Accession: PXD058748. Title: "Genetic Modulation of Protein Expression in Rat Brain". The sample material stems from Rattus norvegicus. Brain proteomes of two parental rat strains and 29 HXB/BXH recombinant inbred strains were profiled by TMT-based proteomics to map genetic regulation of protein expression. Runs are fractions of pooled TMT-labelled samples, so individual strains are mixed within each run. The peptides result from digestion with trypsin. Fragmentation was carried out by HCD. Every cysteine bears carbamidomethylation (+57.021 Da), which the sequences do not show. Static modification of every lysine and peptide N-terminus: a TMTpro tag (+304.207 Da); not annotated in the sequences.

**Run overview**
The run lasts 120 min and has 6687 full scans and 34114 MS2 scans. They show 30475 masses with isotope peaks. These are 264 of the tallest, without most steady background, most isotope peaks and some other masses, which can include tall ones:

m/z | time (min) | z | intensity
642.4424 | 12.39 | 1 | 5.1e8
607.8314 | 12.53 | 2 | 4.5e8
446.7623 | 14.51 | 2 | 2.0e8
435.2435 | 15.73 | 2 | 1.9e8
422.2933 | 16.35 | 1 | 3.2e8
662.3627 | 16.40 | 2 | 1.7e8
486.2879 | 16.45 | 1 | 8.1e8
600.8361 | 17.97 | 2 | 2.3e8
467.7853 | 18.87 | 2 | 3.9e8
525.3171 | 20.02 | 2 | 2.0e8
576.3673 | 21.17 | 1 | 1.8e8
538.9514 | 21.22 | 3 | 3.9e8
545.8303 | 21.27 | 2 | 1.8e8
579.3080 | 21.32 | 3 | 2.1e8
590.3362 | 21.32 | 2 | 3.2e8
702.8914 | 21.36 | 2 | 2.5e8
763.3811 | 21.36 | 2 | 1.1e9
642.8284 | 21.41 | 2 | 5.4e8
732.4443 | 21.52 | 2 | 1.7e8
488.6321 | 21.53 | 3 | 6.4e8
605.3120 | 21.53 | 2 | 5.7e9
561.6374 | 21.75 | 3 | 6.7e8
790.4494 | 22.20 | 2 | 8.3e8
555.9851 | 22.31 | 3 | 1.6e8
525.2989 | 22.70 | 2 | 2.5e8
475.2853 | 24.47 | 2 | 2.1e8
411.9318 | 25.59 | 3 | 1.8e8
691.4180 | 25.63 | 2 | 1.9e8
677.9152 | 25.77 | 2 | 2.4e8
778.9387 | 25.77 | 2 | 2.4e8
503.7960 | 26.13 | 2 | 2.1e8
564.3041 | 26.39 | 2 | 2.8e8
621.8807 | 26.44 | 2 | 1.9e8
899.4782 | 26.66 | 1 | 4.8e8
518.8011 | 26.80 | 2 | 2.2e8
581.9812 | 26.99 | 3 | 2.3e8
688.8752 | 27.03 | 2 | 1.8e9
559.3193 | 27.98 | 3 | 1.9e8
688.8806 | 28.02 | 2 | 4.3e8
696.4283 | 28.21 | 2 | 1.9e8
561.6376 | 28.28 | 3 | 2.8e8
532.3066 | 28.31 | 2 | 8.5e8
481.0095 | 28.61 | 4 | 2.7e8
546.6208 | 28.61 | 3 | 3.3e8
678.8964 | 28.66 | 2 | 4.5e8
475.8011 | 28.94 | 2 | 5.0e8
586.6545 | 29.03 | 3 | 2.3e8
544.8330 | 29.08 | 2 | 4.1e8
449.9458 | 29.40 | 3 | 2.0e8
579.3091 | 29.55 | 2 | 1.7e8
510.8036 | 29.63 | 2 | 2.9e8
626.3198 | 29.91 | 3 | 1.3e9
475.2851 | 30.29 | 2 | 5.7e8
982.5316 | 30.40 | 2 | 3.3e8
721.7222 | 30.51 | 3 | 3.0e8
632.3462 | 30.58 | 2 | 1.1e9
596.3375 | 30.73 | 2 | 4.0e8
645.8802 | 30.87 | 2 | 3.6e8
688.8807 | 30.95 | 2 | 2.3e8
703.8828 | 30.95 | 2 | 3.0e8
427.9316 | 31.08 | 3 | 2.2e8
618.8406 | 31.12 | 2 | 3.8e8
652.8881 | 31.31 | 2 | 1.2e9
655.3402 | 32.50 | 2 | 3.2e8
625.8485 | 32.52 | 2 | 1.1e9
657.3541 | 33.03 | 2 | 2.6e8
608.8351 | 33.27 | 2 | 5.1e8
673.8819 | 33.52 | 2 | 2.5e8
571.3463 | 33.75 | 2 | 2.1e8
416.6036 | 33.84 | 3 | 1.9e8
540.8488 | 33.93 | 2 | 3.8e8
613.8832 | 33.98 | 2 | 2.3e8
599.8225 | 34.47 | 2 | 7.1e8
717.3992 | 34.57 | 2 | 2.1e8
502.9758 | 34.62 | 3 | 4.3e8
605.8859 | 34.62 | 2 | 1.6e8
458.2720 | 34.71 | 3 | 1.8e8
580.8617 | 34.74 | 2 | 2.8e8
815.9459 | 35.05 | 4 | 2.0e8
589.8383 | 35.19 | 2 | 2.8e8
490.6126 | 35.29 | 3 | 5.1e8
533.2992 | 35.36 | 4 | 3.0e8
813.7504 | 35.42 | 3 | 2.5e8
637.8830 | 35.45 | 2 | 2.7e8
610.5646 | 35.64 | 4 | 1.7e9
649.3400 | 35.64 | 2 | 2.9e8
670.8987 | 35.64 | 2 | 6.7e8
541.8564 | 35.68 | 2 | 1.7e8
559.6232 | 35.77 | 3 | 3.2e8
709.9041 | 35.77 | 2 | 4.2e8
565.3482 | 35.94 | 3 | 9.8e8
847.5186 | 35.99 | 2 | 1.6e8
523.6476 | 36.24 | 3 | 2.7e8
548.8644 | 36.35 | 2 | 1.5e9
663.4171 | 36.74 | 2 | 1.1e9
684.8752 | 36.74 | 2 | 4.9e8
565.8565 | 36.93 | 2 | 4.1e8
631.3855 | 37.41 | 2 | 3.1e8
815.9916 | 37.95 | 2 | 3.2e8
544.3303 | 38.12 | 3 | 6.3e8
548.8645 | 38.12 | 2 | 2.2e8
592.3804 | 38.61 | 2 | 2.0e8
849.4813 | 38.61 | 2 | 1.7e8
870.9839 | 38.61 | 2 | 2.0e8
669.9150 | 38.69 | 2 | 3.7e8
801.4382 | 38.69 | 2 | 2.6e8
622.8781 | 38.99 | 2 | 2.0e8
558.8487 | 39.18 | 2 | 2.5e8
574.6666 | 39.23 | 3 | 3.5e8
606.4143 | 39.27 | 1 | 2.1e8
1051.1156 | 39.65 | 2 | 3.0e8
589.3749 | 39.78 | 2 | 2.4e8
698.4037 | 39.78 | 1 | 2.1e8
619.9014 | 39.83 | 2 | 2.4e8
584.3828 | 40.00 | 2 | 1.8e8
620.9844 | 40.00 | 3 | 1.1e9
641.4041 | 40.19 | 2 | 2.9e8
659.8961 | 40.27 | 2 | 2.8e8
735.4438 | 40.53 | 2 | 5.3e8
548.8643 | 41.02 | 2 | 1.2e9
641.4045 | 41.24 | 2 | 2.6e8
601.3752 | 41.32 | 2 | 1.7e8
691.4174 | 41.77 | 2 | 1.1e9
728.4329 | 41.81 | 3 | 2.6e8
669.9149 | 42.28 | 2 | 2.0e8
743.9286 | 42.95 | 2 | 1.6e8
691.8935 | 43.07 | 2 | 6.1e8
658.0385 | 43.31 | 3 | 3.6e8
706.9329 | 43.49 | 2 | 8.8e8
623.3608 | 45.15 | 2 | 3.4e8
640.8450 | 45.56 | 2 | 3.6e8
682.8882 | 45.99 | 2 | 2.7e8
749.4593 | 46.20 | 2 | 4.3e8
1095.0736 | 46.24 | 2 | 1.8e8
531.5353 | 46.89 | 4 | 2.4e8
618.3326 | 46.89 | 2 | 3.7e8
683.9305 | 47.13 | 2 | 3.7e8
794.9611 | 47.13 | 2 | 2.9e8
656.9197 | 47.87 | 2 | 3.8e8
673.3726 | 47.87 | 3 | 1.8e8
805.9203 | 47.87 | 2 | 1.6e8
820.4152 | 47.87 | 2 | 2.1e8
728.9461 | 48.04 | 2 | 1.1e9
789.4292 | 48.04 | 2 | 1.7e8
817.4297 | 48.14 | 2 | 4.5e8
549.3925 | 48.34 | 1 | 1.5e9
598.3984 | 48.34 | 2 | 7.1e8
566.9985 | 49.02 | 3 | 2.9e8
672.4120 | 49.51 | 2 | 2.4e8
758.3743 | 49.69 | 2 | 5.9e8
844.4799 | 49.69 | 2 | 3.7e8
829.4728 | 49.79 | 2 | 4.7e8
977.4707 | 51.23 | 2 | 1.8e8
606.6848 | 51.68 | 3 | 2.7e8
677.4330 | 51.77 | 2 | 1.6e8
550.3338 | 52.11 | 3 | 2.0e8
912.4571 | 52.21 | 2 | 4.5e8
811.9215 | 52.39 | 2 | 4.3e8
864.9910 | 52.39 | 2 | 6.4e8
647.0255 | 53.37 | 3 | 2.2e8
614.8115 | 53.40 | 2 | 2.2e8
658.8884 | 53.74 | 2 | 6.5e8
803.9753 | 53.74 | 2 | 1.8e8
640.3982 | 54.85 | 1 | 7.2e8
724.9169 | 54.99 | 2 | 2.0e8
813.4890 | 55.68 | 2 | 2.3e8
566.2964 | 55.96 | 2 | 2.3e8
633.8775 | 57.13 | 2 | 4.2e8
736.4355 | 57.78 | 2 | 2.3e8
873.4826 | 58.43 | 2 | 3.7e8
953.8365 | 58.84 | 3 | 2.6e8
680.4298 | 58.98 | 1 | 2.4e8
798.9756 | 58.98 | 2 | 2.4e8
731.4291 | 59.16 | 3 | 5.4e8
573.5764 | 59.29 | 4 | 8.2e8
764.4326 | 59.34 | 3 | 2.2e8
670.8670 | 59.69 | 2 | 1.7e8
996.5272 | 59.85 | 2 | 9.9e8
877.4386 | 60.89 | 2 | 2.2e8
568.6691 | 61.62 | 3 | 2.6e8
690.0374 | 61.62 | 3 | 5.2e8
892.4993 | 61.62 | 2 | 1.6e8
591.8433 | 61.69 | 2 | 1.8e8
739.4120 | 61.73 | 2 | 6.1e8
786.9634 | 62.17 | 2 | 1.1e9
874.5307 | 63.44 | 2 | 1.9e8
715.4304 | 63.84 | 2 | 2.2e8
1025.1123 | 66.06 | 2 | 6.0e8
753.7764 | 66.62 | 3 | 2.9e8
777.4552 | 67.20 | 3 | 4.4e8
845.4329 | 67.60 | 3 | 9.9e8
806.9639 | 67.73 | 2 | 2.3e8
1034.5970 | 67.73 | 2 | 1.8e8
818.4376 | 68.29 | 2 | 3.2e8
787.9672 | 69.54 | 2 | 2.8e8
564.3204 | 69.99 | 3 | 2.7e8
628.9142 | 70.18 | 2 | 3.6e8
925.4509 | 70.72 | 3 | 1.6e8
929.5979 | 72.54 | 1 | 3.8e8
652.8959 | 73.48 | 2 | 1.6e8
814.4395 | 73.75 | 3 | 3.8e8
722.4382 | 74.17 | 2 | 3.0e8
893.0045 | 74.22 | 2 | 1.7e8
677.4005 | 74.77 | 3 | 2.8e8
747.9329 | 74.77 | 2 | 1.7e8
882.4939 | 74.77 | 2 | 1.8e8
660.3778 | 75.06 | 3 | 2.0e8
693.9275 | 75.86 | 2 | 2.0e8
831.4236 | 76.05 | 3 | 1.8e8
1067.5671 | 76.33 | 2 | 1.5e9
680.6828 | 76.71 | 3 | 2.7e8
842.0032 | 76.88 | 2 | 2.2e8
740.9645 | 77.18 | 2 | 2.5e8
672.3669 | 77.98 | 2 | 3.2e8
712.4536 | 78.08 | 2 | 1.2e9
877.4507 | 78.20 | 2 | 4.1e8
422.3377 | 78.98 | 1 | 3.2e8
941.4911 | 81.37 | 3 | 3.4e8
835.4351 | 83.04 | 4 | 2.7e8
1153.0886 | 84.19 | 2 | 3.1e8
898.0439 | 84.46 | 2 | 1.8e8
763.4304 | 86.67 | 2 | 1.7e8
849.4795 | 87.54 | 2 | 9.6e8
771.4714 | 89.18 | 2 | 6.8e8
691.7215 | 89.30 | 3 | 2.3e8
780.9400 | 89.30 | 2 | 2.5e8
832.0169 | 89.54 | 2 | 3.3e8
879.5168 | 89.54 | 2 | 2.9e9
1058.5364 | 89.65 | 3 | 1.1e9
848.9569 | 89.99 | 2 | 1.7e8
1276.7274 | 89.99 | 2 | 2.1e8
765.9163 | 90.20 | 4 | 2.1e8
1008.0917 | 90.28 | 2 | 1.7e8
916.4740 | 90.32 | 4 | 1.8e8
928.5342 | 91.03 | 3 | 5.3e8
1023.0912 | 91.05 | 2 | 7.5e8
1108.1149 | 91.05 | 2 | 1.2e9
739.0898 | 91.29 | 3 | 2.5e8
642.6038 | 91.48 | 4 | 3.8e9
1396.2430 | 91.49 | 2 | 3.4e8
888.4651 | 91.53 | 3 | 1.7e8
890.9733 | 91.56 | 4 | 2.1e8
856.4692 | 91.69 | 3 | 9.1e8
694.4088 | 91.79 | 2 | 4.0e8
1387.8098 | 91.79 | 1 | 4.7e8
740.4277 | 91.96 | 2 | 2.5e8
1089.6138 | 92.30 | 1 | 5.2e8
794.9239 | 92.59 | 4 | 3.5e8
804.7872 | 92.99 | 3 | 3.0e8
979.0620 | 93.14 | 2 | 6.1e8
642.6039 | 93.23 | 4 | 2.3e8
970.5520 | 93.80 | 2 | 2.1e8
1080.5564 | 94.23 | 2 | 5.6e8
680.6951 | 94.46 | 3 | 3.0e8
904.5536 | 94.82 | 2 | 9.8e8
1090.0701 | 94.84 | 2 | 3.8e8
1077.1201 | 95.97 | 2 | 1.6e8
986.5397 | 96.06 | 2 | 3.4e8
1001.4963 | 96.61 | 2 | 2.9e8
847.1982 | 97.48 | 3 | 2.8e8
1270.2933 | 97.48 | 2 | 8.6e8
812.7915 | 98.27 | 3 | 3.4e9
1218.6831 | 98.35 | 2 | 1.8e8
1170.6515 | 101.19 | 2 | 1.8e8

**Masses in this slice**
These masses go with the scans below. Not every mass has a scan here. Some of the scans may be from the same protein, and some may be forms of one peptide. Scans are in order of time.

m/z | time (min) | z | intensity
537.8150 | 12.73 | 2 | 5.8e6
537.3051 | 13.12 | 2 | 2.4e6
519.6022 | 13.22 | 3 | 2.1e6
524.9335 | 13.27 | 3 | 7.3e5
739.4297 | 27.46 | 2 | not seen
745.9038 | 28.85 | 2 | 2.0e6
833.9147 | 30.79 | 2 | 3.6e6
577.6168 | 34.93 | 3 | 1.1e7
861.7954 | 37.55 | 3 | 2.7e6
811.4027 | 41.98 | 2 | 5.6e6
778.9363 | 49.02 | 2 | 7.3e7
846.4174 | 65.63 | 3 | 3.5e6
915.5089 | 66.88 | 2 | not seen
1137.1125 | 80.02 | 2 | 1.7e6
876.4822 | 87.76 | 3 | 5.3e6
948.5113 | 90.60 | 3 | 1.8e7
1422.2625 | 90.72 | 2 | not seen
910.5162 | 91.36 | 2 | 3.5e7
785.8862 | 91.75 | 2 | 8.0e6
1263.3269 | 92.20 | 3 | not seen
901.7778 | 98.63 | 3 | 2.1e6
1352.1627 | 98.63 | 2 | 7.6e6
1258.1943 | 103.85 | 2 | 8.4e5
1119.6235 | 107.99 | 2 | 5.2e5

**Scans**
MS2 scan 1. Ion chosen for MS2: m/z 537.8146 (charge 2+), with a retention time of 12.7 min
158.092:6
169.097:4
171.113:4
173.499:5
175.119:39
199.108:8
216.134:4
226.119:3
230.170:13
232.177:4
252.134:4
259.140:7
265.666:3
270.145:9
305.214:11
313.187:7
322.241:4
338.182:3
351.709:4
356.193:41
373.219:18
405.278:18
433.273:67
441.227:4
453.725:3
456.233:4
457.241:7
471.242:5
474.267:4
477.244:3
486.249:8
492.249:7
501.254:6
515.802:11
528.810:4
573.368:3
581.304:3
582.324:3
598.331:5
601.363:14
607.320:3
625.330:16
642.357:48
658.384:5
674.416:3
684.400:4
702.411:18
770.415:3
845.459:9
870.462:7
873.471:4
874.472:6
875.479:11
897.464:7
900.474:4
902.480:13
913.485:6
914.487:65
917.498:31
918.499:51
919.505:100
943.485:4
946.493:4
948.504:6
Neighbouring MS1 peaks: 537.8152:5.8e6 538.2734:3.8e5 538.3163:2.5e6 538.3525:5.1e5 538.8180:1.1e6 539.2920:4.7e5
Interpreted peaks: 158.092: y(1)-NH3 | 175.119: y(1) | 252.134: internal PAT-H2O | 259.140: y(2)-NH3 | 270.145: internal PAT | 305.214: tag ion | 356.193: y(3)-NH3 | 373.219: y(3) | 405.278: a(1) | 433.273: b(1) | 457.241: y(4)-NH3 | 474.267: y(4) | 528.810: precursor-H2O++ | 573.368: a(3) | 601.363: b(3) | 625.330: y(6)-NH3 | 642.357: y(6) | 674.416: a(4) | 684.400: b(4)-H2O | 702.411: b(4)
Call: QPATPTR
Reliability: probable
Alternatives: none close
From: Dynein light intermediate chain (Dncli2, A6JXV8)

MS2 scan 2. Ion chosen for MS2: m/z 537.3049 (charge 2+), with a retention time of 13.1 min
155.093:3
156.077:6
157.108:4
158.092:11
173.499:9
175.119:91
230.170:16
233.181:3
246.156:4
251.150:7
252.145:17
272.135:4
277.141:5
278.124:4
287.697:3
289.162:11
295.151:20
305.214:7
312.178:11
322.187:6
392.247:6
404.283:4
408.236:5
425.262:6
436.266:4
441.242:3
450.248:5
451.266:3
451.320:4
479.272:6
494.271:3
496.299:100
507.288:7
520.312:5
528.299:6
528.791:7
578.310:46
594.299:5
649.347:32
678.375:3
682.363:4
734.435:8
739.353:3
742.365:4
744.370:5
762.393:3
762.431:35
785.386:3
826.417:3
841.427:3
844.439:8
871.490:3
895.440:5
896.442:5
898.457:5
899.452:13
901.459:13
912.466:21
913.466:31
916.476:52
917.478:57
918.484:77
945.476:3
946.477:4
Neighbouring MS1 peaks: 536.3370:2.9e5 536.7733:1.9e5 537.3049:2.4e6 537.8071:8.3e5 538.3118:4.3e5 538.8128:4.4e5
Interpreted peaks: 157.108: y(1)-H2O | 158.092: y(1)-NH3 | 175.119: y(1) | 251.150: internal LH | 295.151: y(2)-NH3 | 305.214: tag ion | 312.178: y(2) | 322.187: internal ALH | 392.247: b(1) | 408.236: y(3)-NH3 | 425.262: y(3) | 441.242: b(6)-H2O++ | 450.248: b(6)++ | 479.272: y(4)-NH3 | 496.299: y(4) | 528.299: precursor-H2O++ | 528.791: precursor-NH3++ | 578.310: b(3) | 594.299: y(5)-NH3 | 649.347: b(4) | 682.363: y(6) | 734.435: a(5) | 762.431: b(5)
Call: SADALHR
Reliability: secure
Alternatives: none close
From: NADH dehydrogenase [ubiquinone] 1 alpha subcomplex subunit 13 (Yjefn3, A0ABK0LD16)

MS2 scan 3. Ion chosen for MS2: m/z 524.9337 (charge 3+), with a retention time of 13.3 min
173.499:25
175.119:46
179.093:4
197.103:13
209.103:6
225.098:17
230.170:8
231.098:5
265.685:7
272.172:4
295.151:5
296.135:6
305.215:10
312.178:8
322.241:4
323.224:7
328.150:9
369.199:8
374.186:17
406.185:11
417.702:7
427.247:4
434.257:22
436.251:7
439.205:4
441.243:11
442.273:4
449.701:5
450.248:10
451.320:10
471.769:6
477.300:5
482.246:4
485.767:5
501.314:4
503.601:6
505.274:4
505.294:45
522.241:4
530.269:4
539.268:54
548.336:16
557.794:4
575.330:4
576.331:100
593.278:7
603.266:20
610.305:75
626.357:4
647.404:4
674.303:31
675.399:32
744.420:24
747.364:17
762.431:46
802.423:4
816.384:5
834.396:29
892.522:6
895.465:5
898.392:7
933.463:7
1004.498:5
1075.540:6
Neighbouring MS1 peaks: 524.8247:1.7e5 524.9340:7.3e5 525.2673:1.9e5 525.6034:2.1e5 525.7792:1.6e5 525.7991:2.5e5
Interpreted peaks: 175.119: y(1) | 197.103: internal SH-CO | 209.103: internal HA | 225.098: internal SH | 295.151: y(2)-NH3 | 296.135: internal SHA | 305.215: tag ion | 312.178: y(2) | 374.186: y(7)-CH4SO++ | 406.185: y(7)++ | 417.702: y(8)-CH4SO++ | 434.257: b(1) | 441.243: b(6)-H2O++ | 449.701: y(8)++ | 450.248: b(6)++ | 477.300: a(2) | 482.246: y(4)-CH4SO | 485.767: b(7)++ | 503.601: precursor-CH4SO+++ | 505.274: b(8)-H2O++ | 505.294: b(2) | 539.268: y(5)-CH4SO | 548.336: a(3) | 557.794: b(9)++ | 576.331: b(3) | 603.266: y(5) | 610.305: y(6)-CH4SO | 647.404: a(4) | 674.303: y(6) | 675.399: b(4) | 744.420: b(5)-H2O | 747.364: y(7)-CH4SO | 762.431: b(5) | 834.396: y(8)-CH4SO | 898.392: y(8) | 933.463: y(9)-CH4SO | 1004.498: y(10)-CH4SO | 1075.540: y(11)-CH4SO
Call: EAAVSHAGSM[+15.9949]HR
Reliability: secure
Alternatives: none close
From: Nck-associated protein 1 (Nckap1, P55161)

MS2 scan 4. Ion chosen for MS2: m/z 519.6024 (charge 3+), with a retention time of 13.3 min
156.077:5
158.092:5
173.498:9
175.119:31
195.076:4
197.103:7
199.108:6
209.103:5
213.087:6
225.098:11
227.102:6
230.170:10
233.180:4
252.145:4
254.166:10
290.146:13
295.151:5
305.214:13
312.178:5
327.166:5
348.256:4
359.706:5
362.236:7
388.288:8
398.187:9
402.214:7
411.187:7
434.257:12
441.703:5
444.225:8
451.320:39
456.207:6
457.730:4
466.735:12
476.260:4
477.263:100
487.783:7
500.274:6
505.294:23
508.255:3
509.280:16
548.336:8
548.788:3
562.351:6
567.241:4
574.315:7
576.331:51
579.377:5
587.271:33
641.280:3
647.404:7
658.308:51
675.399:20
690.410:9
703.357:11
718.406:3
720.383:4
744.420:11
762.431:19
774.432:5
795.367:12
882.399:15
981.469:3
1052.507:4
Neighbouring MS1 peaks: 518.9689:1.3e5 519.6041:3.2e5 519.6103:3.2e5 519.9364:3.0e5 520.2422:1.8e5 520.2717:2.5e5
Against scan 3, the neutral mass is about 15.99 Da lighter. Recurring here: scan 3's b(1), b(2), b(3), b(4), b(5), y(1) and y(2). Shifted by that mass, divided by the ion's charge: scan 3's y(5) to 587.271, y(6) to 658.308, y(7)++ to 398.187, y(8) to 882.399, y(8)++ to 441.703.
Interpreted peaks: 158.092: y(1)-NH3 | 175.119: y(1) | 197.103: internal SH-CO | 209.103: internal HA | 225.098: internal SH | 295.151: y(2)-NH3 | 305.214: tag ion | 312.178: y(2) | 398.187: y(7)++ | 434.257: b(1) | 441.703: y(8)++ | 505.294: b(2) | 548.336: a(3) | 548.788: b(9)-H2O++ | 576.331: b(3) | 587.271: y(5) | 641.280: y(6)-NH3 | 647.404: a(4) | 658.308: y(6) | 675.399: b(4) | 744.420: b(5)-H2O | 762.431: b(5) | 795.367: y(7) | 882.399: y(8) | 981.469: y(9) | 1052.507: y(10)
Call: EAAVSHAGSMHR
Reliability: secure
Alternatives: none close
From: Nck-associated protein 1 (Nckap1, P55161)

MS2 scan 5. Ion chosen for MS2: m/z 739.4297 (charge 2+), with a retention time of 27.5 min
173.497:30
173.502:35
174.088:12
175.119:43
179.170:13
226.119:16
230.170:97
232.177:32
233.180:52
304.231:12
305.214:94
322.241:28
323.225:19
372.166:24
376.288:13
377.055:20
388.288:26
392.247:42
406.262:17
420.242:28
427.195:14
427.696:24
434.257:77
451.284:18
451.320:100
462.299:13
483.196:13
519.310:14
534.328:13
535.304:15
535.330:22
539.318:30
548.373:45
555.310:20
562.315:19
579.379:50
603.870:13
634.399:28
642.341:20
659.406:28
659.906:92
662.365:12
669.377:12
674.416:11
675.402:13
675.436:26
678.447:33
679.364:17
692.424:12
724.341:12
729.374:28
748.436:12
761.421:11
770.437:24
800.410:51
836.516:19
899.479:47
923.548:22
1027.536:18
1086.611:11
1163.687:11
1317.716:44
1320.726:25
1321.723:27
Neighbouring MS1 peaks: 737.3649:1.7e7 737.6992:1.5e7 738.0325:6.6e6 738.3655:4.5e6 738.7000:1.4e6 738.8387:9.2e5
Interpreted peaks: 305.214: tag ion | 392.247: b(1) | 451.320: y(1) | 555.310: b(2) | 579.379: y(2) | 642.341: b(3) | 678.447: y(3) | 729.374: b(4) | 800.410: b(5) | 836.516: y(5) | 899.479: b(6) | 923.548: y(6) | 1027.536: b(7) | 1086.611: y(7)
Call: SYSSAVQK
Reliability: secure
Alternatives: none close
From: Oligophrenin-1 (Ophn1, P0CAX5)

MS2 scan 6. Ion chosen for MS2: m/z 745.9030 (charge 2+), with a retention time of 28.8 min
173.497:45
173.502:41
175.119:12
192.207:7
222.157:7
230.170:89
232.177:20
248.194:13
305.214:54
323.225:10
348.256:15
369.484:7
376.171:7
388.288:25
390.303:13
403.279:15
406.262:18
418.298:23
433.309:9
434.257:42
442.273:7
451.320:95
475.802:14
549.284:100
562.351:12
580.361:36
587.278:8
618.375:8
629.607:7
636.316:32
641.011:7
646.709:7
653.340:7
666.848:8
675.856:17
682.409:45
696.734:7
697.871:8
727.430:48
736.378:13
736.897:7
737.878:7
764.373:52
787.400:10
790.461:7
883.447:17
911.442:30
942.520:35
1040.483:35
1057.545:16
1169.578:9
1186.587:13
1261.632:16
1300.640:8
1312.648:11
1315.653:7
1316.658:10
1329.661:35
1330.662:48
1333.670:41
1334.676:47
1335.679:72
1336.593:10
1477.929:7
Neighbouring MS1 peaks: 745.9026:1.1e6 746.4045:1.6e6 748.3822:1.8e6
Interpreted peaks: 305.214: tag ion | 406.262: a(1) | 433.309: y(1)-H2O | 434.257: b(1) | 451.320: y(1) | 549.284: b(2) | 562.351: y(2)-H2O | 580.361: y(2) | 636.316: b(3) | 727.430: y(3) | 736.378: a(4) | 736.897: precursor-H2O++ | 764.373: b(4) | 883.447: a(5) | 911.442: b(5) | 942.520: y(5) | 1040.483: b(6) | 1057.545: y(6)
Call: EDSQFEK
Reliability: secure
Alternatives: none close
From: MKI67 FHA domain-interacting nucleolar phosphoprotein (Nifk, Q5RJM0)

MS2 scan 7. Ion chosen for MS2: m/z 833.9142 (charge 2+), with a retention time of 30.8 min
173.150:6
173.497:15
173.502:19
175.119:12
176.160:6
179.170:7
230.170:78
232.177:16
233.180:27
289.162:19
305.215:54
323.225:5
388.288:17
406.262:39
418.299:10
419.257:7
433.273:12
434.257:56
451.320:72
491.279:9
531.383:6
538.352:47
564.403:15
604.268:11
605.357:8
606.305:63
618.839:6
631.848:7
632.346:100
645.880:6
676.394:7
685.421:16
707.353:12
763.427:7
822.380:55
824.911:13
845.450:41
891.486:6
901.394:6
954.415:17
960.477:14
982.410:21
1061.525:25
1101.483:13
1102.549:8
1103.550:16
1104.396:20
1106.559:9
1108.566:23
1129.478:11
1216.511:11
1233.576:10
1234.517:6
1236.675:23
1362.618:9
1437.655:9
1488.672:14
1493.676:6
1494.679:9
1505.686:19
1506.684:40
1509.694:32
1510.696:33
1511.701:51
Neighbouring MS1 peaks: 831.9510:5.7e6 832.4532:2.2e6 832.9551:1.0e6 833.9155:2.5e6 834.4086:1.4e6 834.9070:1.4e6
Interpreted peaks: 305.215: tag ion | 406.262: a(1) | 434.257: b(1) | 451.320: y(1) | 491.279: b(2) | 538.352: y(2) | 606.305: b(3) | 685.421: y(3) | 707.353: b(4) | 822.380: b(5) | 824.911: precursor-H2O++ | 845.450: y(4) | 954.415: a(6) | 960.477: y(5) | 982.410: b(6) | 1061.525: y(6) | 1101.483: a(7) | 1129.478: b(7) | 1216.511: b(8) | 1233.576: y(8)
Call: EGDTDCFSK
Reliability: secure
Alternatives: none close
From: Oligophrenin-1 (Ophn1, P0CAX5)

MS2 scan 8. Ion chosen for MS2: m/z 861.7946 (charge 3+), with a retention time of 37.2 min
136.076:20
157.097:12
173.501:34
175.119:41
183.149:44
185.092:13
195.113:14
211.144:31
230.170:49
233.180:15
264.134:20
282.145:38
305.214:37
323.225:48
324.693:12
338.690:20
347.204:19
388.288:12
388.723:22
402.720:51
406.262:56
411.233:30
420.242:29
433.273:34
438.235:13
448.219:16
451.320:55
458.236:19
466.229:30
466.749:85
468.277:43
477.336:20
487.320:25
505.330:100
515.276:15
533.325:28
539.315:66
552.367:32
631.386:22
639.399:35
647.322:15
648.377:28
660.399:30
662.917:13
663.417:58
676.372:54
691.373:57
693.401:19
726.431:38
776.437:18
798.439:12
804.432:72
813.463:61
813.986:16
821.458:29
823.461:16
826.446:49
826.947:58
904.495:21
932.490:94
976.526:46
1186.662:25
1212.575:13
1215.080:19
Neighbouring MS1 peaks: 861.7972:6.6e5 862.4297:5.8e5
Interpreted peaks: 136.076: imm Y | 157.097: internal PS-CO | 183.149: internal PI-CO | 185.092: internal PS | 195.113: internal PP | 211.144: internal PI | 264.134: internal PPS-H2O | 282.145: internal PPS | 305.214: tag ion | 338.690: b(3)++ | 402.720: b(4)++ | 451.320: y(1) | 458.236: b(5)-NH3++ | 466.229: internal PPSPS | 466.749: b(5)++ | 468.277: b(1) | 515.276: b(6)++ | 539.315: b(2) | 552.367: y(2) | 639.399: y(3) | 648.377: a(3) | 676.372: b(3) | 726.431: y(4) | 776.437: a(4) | 804.432: b(4) | 813.463: y(5) | 826.446: y(13)++ | 826.947: y(13)++ isotope | 904.495: a(5) | 932.490: b(5) | 976.526: y(6) | 1186.662: y(8)
Call: YAHQQPPSPSPIYSSSTK
Reliability: secure
Alternatives: none close
From: Paxillin (Pxn, Q66H76)

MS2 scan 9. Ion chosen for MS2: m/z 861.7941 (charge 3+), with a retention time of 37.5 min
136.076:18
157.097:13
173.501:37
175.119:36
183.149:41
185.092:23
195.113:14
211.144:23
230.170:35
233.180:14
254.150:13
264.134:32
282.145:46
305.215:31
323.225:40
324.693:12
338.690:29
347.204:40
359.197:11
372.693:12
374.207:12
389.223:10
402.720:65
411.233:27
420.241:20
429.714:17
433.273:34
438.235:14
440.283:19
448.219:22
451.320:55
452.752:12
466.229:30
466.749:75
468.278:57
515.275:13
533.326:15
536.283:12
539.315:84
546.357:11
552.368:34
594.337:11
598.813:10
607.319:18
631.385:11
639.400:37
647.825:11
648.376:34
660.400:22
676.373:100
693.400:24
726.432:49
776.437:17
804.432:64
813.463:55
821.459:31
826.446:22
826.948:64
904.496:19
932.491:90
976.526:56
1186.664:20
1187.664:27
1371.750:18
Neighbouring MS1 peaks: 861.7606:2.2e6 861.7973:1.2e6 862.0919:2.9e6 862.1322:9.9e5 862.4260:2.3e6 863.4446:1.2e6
Same precursor as scan 8 and at about the same time. Recurring here: that scan's y(1), y(2), y(3), y(4), y(5), y(6), y(8) and y(13)++.
Interpreted peaks: 136.076: imm Y | 157.097: internal PS-CO | 183.149: internal PI-CO | 185.092: internal PS | 195.113: internal PP | 211.144: internal PI | 264.134: internal PPS-H2O | 282.145: internal PPS | 305.215: tag ion | 338.690: b(3)++ | 374.207: internal PIY | 402.720: b(4)++ | 440.283: a(1) | 451.320: y(1) | 466.229: internal PPSPS | 466.749: b(5)++ | 468.278: b(1) | 515.275: b(6)++ | 539.315: b(2) | 552.368: y(2) | 607.319: b(8)++ | 639.400: y(3) | 648.376: a(3) | 676.373: b(3) | 726.432: y(4) | 776.437: a(4) | 804.432: b(4) | 813.463: y(5) | 826.446: y(13)++ | 904.496: a(5) | 932.491: b(5) | 976.526: y(6) | 1186.664: y(8) | 1187.664: y(8) isotope
Call: YAHQQPPSPSPIYSSSTK
Reliability: secure
Alternatives: none close
From: Paxillin (Pxn, Q66H76)

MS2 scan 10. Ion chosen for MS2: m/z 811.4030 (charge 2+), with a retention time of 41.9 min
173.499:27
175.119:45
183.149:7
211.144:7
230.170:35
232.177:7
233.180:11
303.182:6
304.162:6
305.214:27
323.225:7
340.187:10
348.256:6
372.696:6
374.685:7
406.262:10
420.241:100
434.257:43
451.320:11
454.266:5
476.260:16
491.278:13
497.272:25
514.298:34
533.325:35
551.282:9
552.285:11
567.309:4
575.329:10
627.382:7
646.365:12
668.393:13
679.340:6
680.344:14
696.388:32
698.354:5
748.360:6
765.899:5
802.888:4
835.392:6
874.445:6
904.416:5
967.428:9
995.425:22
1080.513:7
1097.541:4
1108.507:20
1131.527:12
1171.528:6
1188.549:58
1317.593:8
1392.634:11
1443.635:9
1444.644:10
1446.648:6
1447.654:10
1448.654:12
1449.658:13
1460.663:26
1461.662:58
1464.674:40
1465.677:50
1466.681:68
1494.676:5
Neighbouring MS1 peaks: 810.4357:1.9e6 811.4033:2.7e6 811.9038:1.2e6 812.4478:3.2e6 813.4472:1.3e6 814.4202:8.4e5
Interpreted peaks: 175.119: y(1) | 304.162: y(2) | 305.214: tag ion | 340.187: internal PLE | 406.262: a(1) | 434.257: b(1) | 491.278: b(2) | 497.272: y(4)-NH3 | 514.298: y(4) | 627.382: y(5) | 748.360: b(4) | 802.888: precursor-NH3++ | 835.392: b(5) | 874.445: y(7) | 967.428: a(6) | 995.425: b(6) | 1080.513: a(7) | 1108.507: b(7) | 1131.527: y(9) | 1171.528: y(10)-NH3 | 1188.549: y(10)
Call: EGPCSCLPLER
Reliability: secure
Alternatives: none close
From: non-specific serine/threonine protein kinase (Lmtk3, F1LSB5)

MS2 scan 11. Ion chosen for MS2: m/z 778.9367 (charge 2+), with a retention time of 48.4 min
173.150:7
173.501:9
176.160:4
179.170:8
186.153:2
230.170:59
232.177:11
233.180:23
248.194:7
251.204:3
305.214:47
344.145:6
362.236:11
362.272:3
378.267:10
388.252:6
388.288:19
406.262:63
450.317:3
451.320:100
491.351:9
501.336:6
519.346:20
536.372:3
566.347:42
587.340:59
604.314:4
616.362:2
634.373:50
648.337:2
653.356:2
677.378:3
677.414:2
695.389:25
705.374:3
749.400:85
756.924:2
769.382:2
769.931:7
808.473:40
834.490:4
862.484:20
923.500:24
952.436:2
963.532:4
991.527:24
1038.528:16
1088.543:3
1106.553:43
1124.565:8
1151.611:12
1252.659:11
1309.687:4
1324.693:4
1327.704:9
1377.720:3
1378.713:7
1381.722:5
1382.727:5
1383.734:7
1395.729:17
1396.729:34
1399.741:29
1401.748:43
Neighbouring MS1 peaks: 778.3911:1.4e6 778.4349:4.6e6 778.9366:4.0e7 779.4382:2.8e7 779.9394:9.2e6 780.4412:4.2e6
Interpreted peaks: 305.214: tag ion | 344.145: internal IDD | 378.267: a(1) | 406.262: b(1) | 451.320: y(1) | 491.351: a(2) | 501.336: b(2)-H2O | 519.346: b(2) | 566.347: y(2) | 616.362: b(3)-H2O | 634.373: b(3) | 677.378: y(3)-H2O | 695.389: y(3) | 749.400: b(4) | 769.931: precursor-H2O++ | 808.473: y(4) | 834.490: a(5) | 862.484: b(5) | 923.500: y(5) | 963.532: a(6) | 991.527: b(6) | 1038.528: y(6) | 1088.543: b(7)-H2O | 1106.553: b(7) | 1151.611: y(7)
Call: TIDDLEDK
Reliability: secure
Alternatives: none close
From: Tropomyosin alpha-3 chain (Tpm3, Q63610)

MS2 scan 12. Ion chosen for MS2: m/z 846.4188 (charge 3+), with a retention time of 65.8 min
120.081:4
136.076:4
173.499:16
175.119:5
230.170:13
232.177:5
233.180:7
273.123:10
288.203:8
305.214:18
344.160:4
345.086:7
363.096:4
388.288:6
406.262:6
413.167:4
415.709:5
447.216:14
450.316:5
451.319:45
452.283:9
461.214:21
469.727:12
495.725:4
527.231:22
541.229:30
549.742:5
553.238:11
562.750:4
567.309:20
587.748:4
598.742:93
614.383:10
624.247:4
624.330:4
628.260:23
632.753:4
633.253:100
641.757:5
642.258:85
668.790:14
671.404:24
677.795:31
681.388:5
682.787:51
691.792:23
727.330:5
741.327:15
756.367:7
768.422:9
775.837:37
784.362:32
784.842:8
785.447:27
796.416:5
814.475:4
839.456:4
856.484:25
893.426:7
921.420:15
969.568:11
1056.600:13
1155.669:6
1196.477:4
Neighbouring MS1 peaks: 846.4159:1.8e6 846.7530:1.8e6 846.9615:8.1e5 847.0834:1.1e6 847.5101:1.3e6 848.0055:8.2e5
Interpreted peaks: 120.081: imm F | 136.076: imm Y | 305.214: tag ion | 345.086: internal CDS-H2O | 363.096: internal CDS | 451.319: y(1) | 452.283: b(1) | 461.214: b(5)++ | 541.229: b(6)++ | 567.309: b(2) | 598.742: b(7)++ | 614.383: y(2) | 624.330: b(3) | 633.253: b(8)-H2O++ | 642.258: b(8)++ | 671.404: y(3) | 682.787: b(9)-H2O++ | 691.792: b(9)++ | 741.327: b(10)++ | 756.367: a(4) | 768.422: y(4)-NH3 | 775.837: b(11)-H2O++ | 784.362: b(4) | 784.842: b(11)++ | 785.447: y(4) | 839.456: y(5)-NH3 | 856.484: y(5) | 893.426: a(5) | 921.420: b(5) | 969.568: y(6) | 1056.600: y(7) | 1155.669: y(8) | 1196.477: b(7)
Call: FDGCHCDSVVSLANGYK
Reliability: secure
Alternatives: none close
From: Alpha-galactosidase (Gla, A0ABK0LNX9)

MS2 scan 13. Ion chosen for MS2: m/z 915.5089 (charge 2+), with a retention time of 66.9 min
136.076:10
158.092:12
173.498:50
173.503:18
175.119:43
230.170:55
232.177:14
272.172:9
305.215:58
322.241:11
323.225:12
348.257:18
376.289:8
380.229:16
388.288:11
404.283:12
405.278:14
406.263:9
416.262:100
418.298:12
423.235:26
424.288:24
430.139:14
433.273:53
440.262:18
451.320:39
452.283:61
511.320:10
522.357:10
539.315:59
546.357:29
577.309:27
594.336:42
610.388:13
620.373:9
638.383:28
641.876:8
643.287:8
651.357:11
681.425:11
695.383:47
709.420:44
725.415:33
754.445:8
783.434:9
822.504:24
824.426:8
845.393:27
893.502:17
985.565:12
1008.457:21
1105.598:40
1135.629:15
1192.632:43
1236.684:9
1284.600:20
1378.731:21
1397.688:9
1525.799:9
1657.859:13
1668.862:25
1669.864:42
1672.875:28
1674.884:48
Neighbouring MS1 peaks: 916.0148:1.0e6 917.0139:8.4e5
Interpreted peaks: 158.092: y(1)-NH3 | 175.119: y(1) | 305.215: tag ion | 423.235: y(4)-NH3 | 424.288: a(1) | 440.262: y(4) | 452.283: b(1) | 511.320: a(2) | 539.315: b(2) | 577.309: y(6)-NH3 | 594.336: y(6) | 610.388: a(3) | 620.373: b(3)-H2O | 638.383: b(3) | 695.383: y(7) | 725.415: b(4) | 824.426: y(8) | 893.502: b(6) | 1105.598: y(11) | 1135.629: b(8) | 1192.632: y(12) | 1236.684: b(9) | 1378.731: y(14)
Call: FSVSPALETPGPPAR
Reliability: secure
Alternatives: none close
From: non-specific serine/threonine protein kinase (Lmtk3, F1LSB5)
Likely also present: QLYIYPGCDAGIR [z=2] - 416.262: y(4) | 546.357: b(2) | 709.420: b(3) | 822.504: b(4) | 845.393: y(8) | 985.565: b(5) | 1008.457: y(9) | 1284.600: y(11) | 1397.688: y(12)

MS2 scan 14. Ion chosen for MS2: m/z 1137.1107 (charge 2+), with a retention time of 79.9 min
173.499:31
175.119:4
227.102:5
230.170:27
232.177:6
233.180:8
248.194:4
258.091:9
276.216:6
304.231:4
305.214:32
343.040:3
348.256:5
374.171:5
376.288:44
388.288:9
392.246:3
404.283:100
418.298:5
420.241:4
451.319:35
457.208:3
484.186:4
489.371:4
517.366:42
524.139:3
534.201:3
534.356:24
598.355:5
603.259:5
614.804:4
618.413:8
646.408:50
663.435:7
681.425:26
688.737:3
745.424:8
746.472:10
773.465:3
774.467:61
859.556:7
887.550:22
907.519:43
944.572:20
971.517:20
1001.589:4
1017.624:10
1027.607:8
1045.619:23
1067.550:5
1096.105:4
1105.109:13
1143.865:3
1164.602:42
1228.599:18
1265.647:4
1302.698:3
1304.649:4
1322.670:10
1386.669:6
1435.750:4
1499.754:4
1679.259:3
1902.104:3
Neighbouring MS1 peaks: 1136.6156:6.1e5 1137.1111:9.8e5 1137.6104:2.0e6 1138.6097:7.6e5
Interpreted peaks: 227.102: internal PE | 258.091: internal PC | 305.214: tag ion | 374.171: internal PEF | 376.288: a(1) | 404.283: b(1) | 451.319: y(1) | 484.186: internal PCPE | 489.371: a(2) | 517.366: b(2) | 534.201: internal CPEF | 534.356: y(2)-CH4SO | 598.355: y(2) | 614.804: y(7)++ | 618.413: a(3) | 646.408: b(3) | 681.425: y(3)-CH4SO | 745.424: y(3) | 746.472: a(4) | 774.467: b(4) | 859.556: a(5) | 887.550: b(5) | 907.519: y(5)-CH4SO | 944.572: b(6) | 971.517: y(5) | 1017.624: a(7) | 1027.607: b(7)-H2O | 1045.619: b(7) | 1067.550: y(6)-CH4SO | 1105.109: precursor-CH4SO++ | 1164.602: y(7)-CH4SO | 1228.599: y(7) | 1265.647: y(8)-CH4SO | 1302.698: b(9) | 1322.670: y(9)-CH4SO | 1386.669: y(9) | 1435.750: y(10)-CH4SO | 1499.754: y(10)
Call: VIEQLGTPCPEFM[+15.9949]K
Reliability: secure
Alternatives: none close
From: Mitogen-activated protein kinase 10 (Mapk10, P49187) (or a close relative)

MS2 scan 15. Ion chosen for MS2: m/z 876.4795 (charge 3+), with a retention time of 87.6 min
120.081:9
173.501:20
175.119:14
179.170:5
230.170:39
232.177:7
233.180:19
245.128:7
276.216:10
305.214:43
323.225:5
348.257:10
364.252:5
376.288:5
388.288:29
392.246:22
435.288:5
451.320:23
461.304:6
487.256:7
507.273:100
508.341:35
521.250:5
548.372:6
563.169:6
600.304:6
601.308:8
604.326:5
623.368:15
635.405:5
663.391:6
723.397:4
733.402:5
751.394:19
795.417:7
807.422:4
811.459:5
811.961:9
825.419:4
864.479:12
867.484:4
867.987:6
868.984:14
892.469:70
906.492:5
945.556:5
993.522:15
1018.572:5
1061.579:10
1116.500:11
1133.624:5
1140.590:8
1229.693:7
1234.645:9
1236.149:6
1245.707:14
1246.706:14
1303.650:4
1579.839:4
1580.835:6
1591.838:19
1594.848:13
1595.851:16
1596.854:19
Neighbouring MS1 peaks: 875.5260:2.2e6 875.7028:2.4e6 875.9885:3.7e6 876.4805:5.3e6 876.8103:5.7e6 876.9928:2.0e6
Interpreted peaks: 120.081: imm F | 245.128: internal PF | 305.214: tag ion | 364.252: a(1) | 392.246: b(1) | 451.320: y(1) | 487.256: internal PFLE | 507.273: b(2) | 508.341: y(2) | 604.326: b(3) | 623.368: y(3) | 723.397: a(4) | 751.394: b(4) | 795.417: y(5) | 864.479: b(5) | 892.469: y(6) | 993.522: b(6) | 1140.590: b(7) | 1303.650: b(8)
Call: SDPFLEFYKPGDDGK
Reliability: secure
Alternatives: none close
From: Copine-2 (Cpne2, F1M1L9)

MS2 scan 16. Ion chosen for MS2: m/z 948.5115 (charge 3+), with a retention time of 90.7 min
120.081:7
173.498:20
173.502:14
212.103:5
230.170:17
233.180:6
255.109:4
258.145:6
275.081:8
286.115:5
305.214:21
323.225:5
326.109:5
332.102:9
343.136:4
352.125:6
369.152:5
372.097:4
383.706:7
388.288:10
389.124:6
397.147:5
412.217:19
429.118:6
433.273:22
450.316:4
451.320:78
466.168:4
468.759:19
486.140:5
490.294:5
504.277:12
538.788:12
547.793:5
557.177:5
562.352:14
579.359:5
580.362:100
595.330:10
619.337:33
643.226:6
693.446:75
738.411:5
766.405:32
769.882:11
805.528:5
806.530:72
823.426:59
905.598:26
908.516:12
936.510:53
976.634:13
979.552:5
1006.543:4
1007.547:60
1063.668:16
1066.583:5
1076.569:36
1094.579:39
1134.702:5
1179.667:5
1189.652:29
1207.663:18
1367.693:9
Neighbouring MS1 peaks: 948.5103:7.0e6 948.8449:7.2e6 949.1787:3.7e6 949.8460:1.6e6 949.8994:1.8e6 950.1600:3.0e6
Interpreted peaks: 120.081: imm F | 258.145: internal SAV | 275.081: internal CN | 286.115: internal NGGG | 305.214: tag ion | 332.102: internal CNG | 389.124: internal CNGG | 433.273: b(1) | 451.320: y(1) | 490.294: b(2) | 562.352: y(2)-H2O | 580.362: y(2) | 619.337: b(3) | 693.446: y(3) | 738.411: a(4) | 766.405: b(4) | 806.530: y(4) | 823.426: b(5) | 905.598: y(5) | 908.516: a(6) | 936.510: b(6) | 976.634: y(6) | 979.552: a(7) | 1007.547: b(7) | 1063.668: y(7) | 1066.583: a(8) | 1076.569: b(8)-H2O | 1094.579: b(8) | 1134.702: y(8) | 1179.667: a(9) | 1189.652: b(9)-H2O | 1207.663: b(9) | 1367.693: b(10)
Call: QGEFGLASICNGGGGASAVLIEK
Reliability: secure
Alternatives: none close
From: Acetyl-CoA acetyltransferase, mitochondrial (Acat1, P17764)

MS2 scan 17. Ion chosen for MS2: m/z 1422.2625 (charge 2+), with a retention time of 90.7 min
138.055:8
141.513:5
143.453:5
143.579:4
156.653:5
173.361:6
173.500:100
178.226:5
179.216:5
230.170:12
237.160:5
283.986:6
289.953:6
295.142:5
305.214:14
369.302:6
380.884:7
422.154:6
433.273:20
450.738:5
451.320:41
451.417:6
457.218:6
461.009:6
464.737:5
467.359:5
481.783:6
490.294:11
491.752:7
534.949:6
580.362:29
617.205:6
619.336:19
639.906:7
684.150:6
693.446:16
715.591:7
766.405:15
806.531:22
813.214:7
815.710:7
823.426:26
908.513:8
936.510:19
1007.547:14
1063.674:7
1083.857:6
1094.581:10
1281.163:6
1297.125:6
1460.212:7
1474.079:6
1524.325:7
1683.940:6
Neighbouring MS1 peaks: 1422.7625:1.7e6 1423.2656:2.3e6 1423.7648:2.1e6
Same neutral mass as scan 16, at another charge and at about the same time. Recurring here: scan 16's b(6), b(7), b(8), y(1), y(2), y(3), y(4) and y(7).
Interpreted peaks: 305.214: tag ion | 433.273: b(1) | 451.320: y(1) | 490.294: b(2) | 580.362: y(2) | 619.336: b(3) | 693.446: y(3) | 766.405: b(4) | 806.531: y(4) | 823.426: b(5) | 908.513: a(6) | 936.510: b(6) | 1007.547: b(7) | 1063.674: y(7) | 1094.581: b(8)
Call: QGEFGLASICNGGGGASAVLIEK
Reliability: secure
Alternatives: none close
From: Acetyl-CoA acetyltransferase, mitochondrial (Acat1, P17764)

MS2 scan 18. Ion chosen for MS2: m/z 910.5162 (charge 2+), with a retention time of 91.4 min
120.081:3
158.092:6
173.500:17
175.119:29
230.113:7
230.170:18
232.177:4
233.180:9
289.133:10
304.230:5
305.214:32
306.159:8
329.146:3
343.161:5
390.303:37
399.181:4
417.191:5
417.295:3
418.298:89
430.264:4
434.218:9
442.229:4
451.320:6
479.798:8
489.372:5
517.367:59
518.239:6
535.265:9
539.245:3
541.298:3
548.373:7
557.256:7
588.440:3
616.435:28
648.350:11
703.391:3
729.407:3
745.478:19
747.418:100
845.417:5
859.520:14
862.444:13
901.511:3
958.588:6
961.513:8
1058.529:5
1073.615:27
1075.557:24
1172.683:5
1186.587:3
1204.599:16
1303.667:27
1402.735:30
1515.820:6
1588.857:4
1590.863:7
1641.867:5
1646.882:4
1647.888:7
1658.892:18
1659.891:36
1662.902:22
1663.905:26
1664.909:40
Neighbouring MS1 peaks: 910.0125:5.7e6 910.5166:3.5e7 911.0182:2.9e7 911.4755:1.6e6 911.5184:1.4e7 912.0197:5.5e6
Interpreted peaks: 158.092: y(1)-NH3 | 175.119: y(1) | 230.113: internal TQ | 289.133: y(2)-NH3 | 305.214: tag ion | 306.159: y(2) | 329.146: internal NVD | 343.161: internal VEN | 390.303: a(1) | 417.191: y(3)-NH3 | 418.298: b(1) | 434.218: y(3) | 442.229: internal VVEN | 489.372: a(2) | 517.367: b(2) | 518.239: y(4)-NH3 | 535.265: y(4) | 588.440: a(3) | 616.435: b(3) | 648.350: y(5) | 729.407: y(6)-H2O | 745.478: b(4) | 747.418: y(6) | 845.417: y(7)-NH3 | 859.520: b(5) | 862.444: y(7) | 901.511: precursor-H2O++ | 958.588: b(6) | 961.513: y(8) | 1058.529: y(9)-NH3 | 1073.615: b(7) | 1075.557: y(9) | 1172.683: b(8) | 1186.587: y(10)-H2O | 1204.599: y(10) | 1303.667: y(11) | 1402.735: y(12)
Call: LVVENVDVLTQMR
Reliability: secure
Alternatives: none close
From: Nck-associated protein 1 (Nckap1, P55161)

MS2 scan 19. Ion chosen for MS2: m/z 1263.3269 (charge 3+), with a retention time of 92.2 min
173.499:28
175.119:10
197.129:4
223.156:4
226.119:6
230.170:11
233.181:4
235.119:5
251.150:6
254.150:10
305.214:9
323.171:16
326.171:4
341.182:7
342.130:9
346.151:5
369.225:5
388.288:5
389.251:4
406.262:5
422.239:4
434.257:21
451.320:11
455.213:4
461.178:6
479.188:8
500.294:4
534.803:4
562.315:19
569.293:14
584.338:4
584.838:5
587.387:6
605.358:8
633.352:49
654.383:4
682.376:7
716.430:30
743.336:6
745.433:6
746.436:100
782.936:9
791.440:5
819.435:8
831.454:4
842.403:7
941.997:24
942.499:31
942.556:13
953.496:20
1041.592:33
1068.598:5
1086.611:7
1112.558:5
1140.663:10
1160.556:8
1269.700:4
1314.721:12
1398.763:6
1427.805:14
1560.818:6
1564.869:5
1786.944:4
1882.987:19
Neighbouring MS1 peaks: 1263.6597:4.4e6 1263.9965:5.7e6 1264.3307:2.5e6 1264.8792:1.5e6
Interpreted peaks: 175.119: y(1) | 197.129: internal PV | 223.156: internal LH-CO | 226.119: internal PQ | 235.119: internal HP | 251.150: internal LH | 254.150: internal PVG | 305.214: tag ion | 323.171: internal PPQ | 326.171: internal EVP | 341.182: internal PVGS | 342.130: internal PED | 389.251: y(3) | 406.262: a(1) | 434.257: b(1) | 455.213: internal PLDE | 479.188: internal HPED | 562.315: b(2) | 569.293: internal PVGSVE | 587.387: y(5) | 605.358: a(3) | 633.352: b(3) | 716.430: y(6) | 743.336: internal PPQYQE | 746.436: b(4) | 782.936: b(12)++ | 831.454: y(7) | 941.997: y(16)++ | 942.499: y(16)++ isotope | 942.556: b(6) | 953.496: b(15)++ | 1041.592: y(9) | 1068.598: b(8)-H2O | 1086.611: b(8) | 1112.558: y(19)++ | 1140.663: y(10) | 1269.700: y(11) | 1314.721: b(10) | 1427.805: b(11) | 1560.818: y(13) | 1564.869: b(12) | 1882.987: y(16)
Call: EQALPVGSVELHPEDPPQYQEVPLDEVVTLR
Reliability: secure
Alternatives: none close
From: RCG47487, isoform CRA_a (rCG_47487, A6I063)

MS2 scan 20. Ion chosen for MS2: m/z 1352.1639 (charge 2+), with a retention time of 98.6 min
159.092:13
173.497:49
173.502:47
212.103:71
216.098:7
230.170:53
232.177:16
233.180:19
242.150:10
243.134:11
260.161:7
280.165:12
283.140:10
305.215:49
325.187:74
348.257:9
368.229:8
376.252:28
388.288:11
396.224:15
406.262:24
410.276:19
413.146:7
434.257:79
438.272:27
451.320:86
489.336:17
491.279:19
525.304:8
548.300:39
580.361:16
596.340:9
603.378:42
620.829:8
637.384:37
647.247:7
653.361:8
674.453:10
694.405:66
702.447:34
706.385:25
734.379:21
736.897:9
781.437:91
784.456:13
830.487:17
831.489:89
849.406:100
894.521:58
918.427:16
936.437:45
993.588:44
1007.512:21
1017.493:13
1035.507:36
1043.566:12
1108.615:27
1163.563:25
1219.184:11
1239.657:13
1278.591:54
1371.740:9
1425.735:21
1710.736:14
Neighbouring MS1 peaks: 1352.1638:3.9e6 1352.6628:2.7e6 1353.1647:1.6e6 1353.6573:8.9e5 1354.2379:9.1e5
Interpreted peaks: 159.092: imm W | 305.215: tag ion | 406.262: a(1) | 434.257: b(1) | 451.320: y(1) | 491.279: b(2) | 548.300: b(3) | 580.361: y(2) | 637.384: y(3) | 694.405: y(4) | 706.385: a(4) | 734.379: b(4) | 781.437: y(5) | 849.406: b(5) | 894.521: y(6) | 918.427: b(6)-H2O | 936.437: b(6) | 993.588: y(7) | 1007.512: a(7) | 1017.493: b(7)-H2O | 1035.507: b(7) | 1108.615: y(8) | 1163.563: b(8) | 1239.657: y(9) | 1278.591: b(9) | 1425.735: y(10) | 1710.736: b(12)
Call: EGGWDSVQDWMDVLSGGEK
Reliability: secure
Alternatives: none close
From: ATP-binding cassette sub-family D member 3 (Abcd3, P16970)

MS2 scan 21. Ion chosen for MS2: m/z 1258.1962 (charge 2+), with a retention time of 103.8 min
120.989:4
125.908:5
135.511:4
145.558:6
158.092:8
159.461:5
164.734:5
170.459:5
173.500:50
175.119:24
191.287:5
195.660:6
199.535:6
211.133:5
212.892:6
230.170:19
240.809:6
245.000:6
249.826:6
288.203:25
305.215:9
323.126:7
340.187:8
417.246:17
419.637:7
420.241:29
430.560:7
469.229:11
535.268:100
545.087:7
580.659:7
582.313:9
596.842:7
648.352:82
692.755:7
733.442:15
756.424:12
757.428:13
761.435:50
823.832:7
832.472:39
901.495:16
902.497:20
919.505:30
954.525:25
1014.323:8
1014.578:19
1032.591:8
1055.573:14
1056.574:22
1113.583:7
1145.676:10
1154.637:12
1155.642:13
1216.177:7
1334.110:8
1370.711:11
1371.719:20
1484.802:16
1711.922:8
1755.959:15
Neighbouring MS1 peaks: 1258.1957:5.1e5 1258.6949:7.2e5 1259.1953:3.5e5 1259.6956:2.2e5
Interpreted peaks: 158.092: y(1)-NH3 | 175.119: y(1) | 288.203: y(2) | 305.215: tag ion | 340.187: internal PLE | 417.246: y(3) | 420.241: b(1) | 469.229: internal PLEE | 535.268: b(2) | 582.313: internal PLEEL | 648.352: b(3) | 733.442: a(4) | 756.424: y(6) | 761.435: b(4) | 832.472: b(5) | 901.495: b(6)-H2O | 919.505: b(6) | 954.525: y(8) | 1014.578: b(7)-H2O | 1032.591: b(7) | 1055.573: y(9) | 1145.676: b(8) | 1154.637: y(10) | 1155.642: y(10) isotope | 1370.711: y(12)
Call: DDLIASILSEVTPTPLEELR
Reliability: secure
Alternatives: none close
From: 1-phosphatidylinositol 4,5-bisphosphate phosphodiesterase beta-3 (Plcb3, Q99JE6)

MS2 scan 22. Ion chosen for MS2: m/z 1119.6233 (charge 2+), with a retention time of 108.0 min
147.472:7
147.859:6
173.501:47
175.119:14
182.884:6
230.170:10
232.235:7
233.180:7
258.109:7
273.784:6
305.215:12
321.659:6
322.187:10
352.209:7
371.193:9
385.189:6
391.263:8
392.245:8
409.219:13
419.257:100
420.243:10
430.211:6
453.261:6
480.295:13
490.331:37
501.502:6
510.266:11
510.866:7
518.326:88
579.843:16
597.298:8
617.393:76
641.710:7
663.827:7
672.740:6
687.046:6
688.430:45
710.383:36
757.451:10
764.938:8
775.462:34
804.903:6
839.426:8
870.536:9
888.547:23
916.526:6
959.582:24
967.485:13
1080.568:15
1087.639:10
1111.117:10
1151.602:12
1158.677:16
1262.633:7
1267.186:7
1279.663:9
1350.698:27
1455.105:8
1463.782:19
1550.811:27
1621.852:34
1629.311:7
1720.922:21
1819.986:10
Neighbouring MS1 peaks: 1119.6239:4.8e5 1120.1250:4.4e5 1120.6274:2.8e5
Interpreted peaks: 175.119: y(1) | 258.109: internal QE | 305.215: tag ion | 322.187: y(2) | 371.193: internal LQE | 391.263: a(1) | 409.219: y(3) | 419.257: b(1) | 490.331: a(2) | 510.266: y(4) | 518.326: b(2) | 597.298: y(5) | 617.393: b(3) | 688.430: b(4) | 710.383: y(6) | 757.451: b(5)-H2O | 775.462: b(5) | 839.426: y(7) | 870.536: b(6)-H2O | 888.547: b(6) | 959.582: b(7) | 967.485: y(8) | 1080.568: y(9) | 1087.639: b(8) | 1111.117: precursor-NH3++ | 1151.602: y(10) | 1158.677: b(9) | 1262.633: y(11)-NH3 | 1279.663: y(11) | 1350.698: y(12) | 1463.782: y(13) | 1550.811: y(14) | 1621.852: y(15) | 1720.922: y(16) | 1819.986: y(17)
Call: NVVASLAQALQELSTSFR
Reliability: secure
Alternatives: none close
From: Syntaxin 16 (Stx16, D3Z9R7)

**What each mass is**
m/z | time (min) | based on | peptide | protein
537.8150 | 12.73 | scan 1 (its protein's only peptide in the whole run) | QPATPTR | Dncli2 (rests on one peptide)
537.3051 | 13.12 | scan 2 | SADALHR | Yjefn3
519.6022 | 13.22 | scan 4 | EAAVSHAGSMHR | Nckap1
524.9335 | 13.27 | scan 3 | EAAVSHAGSM[+15.9949]HR | Nckap1
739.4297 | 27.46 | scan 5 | SYSSAVQK | Ophn1
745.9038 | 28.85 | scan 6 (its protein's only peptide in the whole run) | EDSQFEK | Nifk (rests on one peptide)
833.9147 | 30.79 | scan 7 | EGDTDCFSK | Ophn1
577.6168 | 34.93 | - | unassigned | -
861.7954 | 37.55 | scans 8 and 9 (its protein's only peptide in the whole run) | YAHQQPPSPSPIYSSSTK | Pxn (rests on one peptide)
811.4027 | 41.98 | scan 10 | EGPCSCLPLER | Lmtk3
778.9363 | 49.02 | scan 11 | TIDDLEDK | Tpm3
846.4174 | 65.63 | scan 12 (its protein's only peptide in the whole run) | FDGCHCDSVVSLANGYK | Gla (rests on one peptide)
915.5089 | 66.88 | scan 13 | FSVSPALETPGPPAR | Lmtk3
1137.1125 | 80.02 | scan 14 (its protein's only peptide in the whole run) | VIEQLGTPCPEFM[+15.9949]K | Mapk10 (or a close relative) (rests on one peptide)
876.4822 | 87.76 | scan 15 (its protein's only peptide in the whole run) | SDPFLEFYKPGDDGK | Cpne2 (rests on one peptide)
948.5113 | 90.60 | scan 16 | QGEFGLASICNGGGGASAVLIEK | Acat1
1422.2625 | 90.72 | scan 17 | QGEFGLASICNGGGGASAVLIEK | Acat1
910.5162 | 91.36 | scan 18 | LVVENVDVLTQMR | Nckap1
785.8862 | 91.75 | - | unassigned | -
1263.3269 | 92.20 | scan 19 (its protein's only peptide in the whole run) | EQALPVGSVELHPEDPPQYQEVPLDEVVTLR | RCG47487, isoform CRA_a (A6I063) (rests on one peptide)
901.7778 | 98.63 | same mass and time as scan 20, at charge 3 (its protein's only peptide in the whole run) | EGGWDSVQDWMDVLSGGEK | Abcd3 (rests on one peptide)
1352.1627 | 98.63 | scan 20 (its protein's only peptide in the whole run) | EGGWDSVQDWMDVLSGGEK | Abcd3 (rests on one peptide)
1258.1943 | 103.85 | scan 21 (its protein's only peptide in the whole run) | DDLIASILSEVTPTPLEELR | Plcb3 (rests on one peptide)
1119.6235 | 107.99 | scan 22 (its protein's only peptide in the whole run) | NVVASLAQALQELSTSFR | Stx16 (rests on one peptide)

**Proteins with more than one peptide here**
- Scans 3, 4 and 18: 2 peptides of Nck-associated protein 1 (Nckap1, P55161). These scans cover residues 329-340 and 869-881 of its 1128 residues.
- Scans 5 and 7: 2 peptides of Oligophrenin-1 (Ophn1, P0CAX5). These scans cover residues 52-59 and 719-727 of its 802 residues.
- Scans 10 and 13: 2 peptides of non-specific serine/threonine protein kinase (Lmtk3, F1LSB5). These scans cover residues 698-708 and 1424-1438 of its 1450 residues.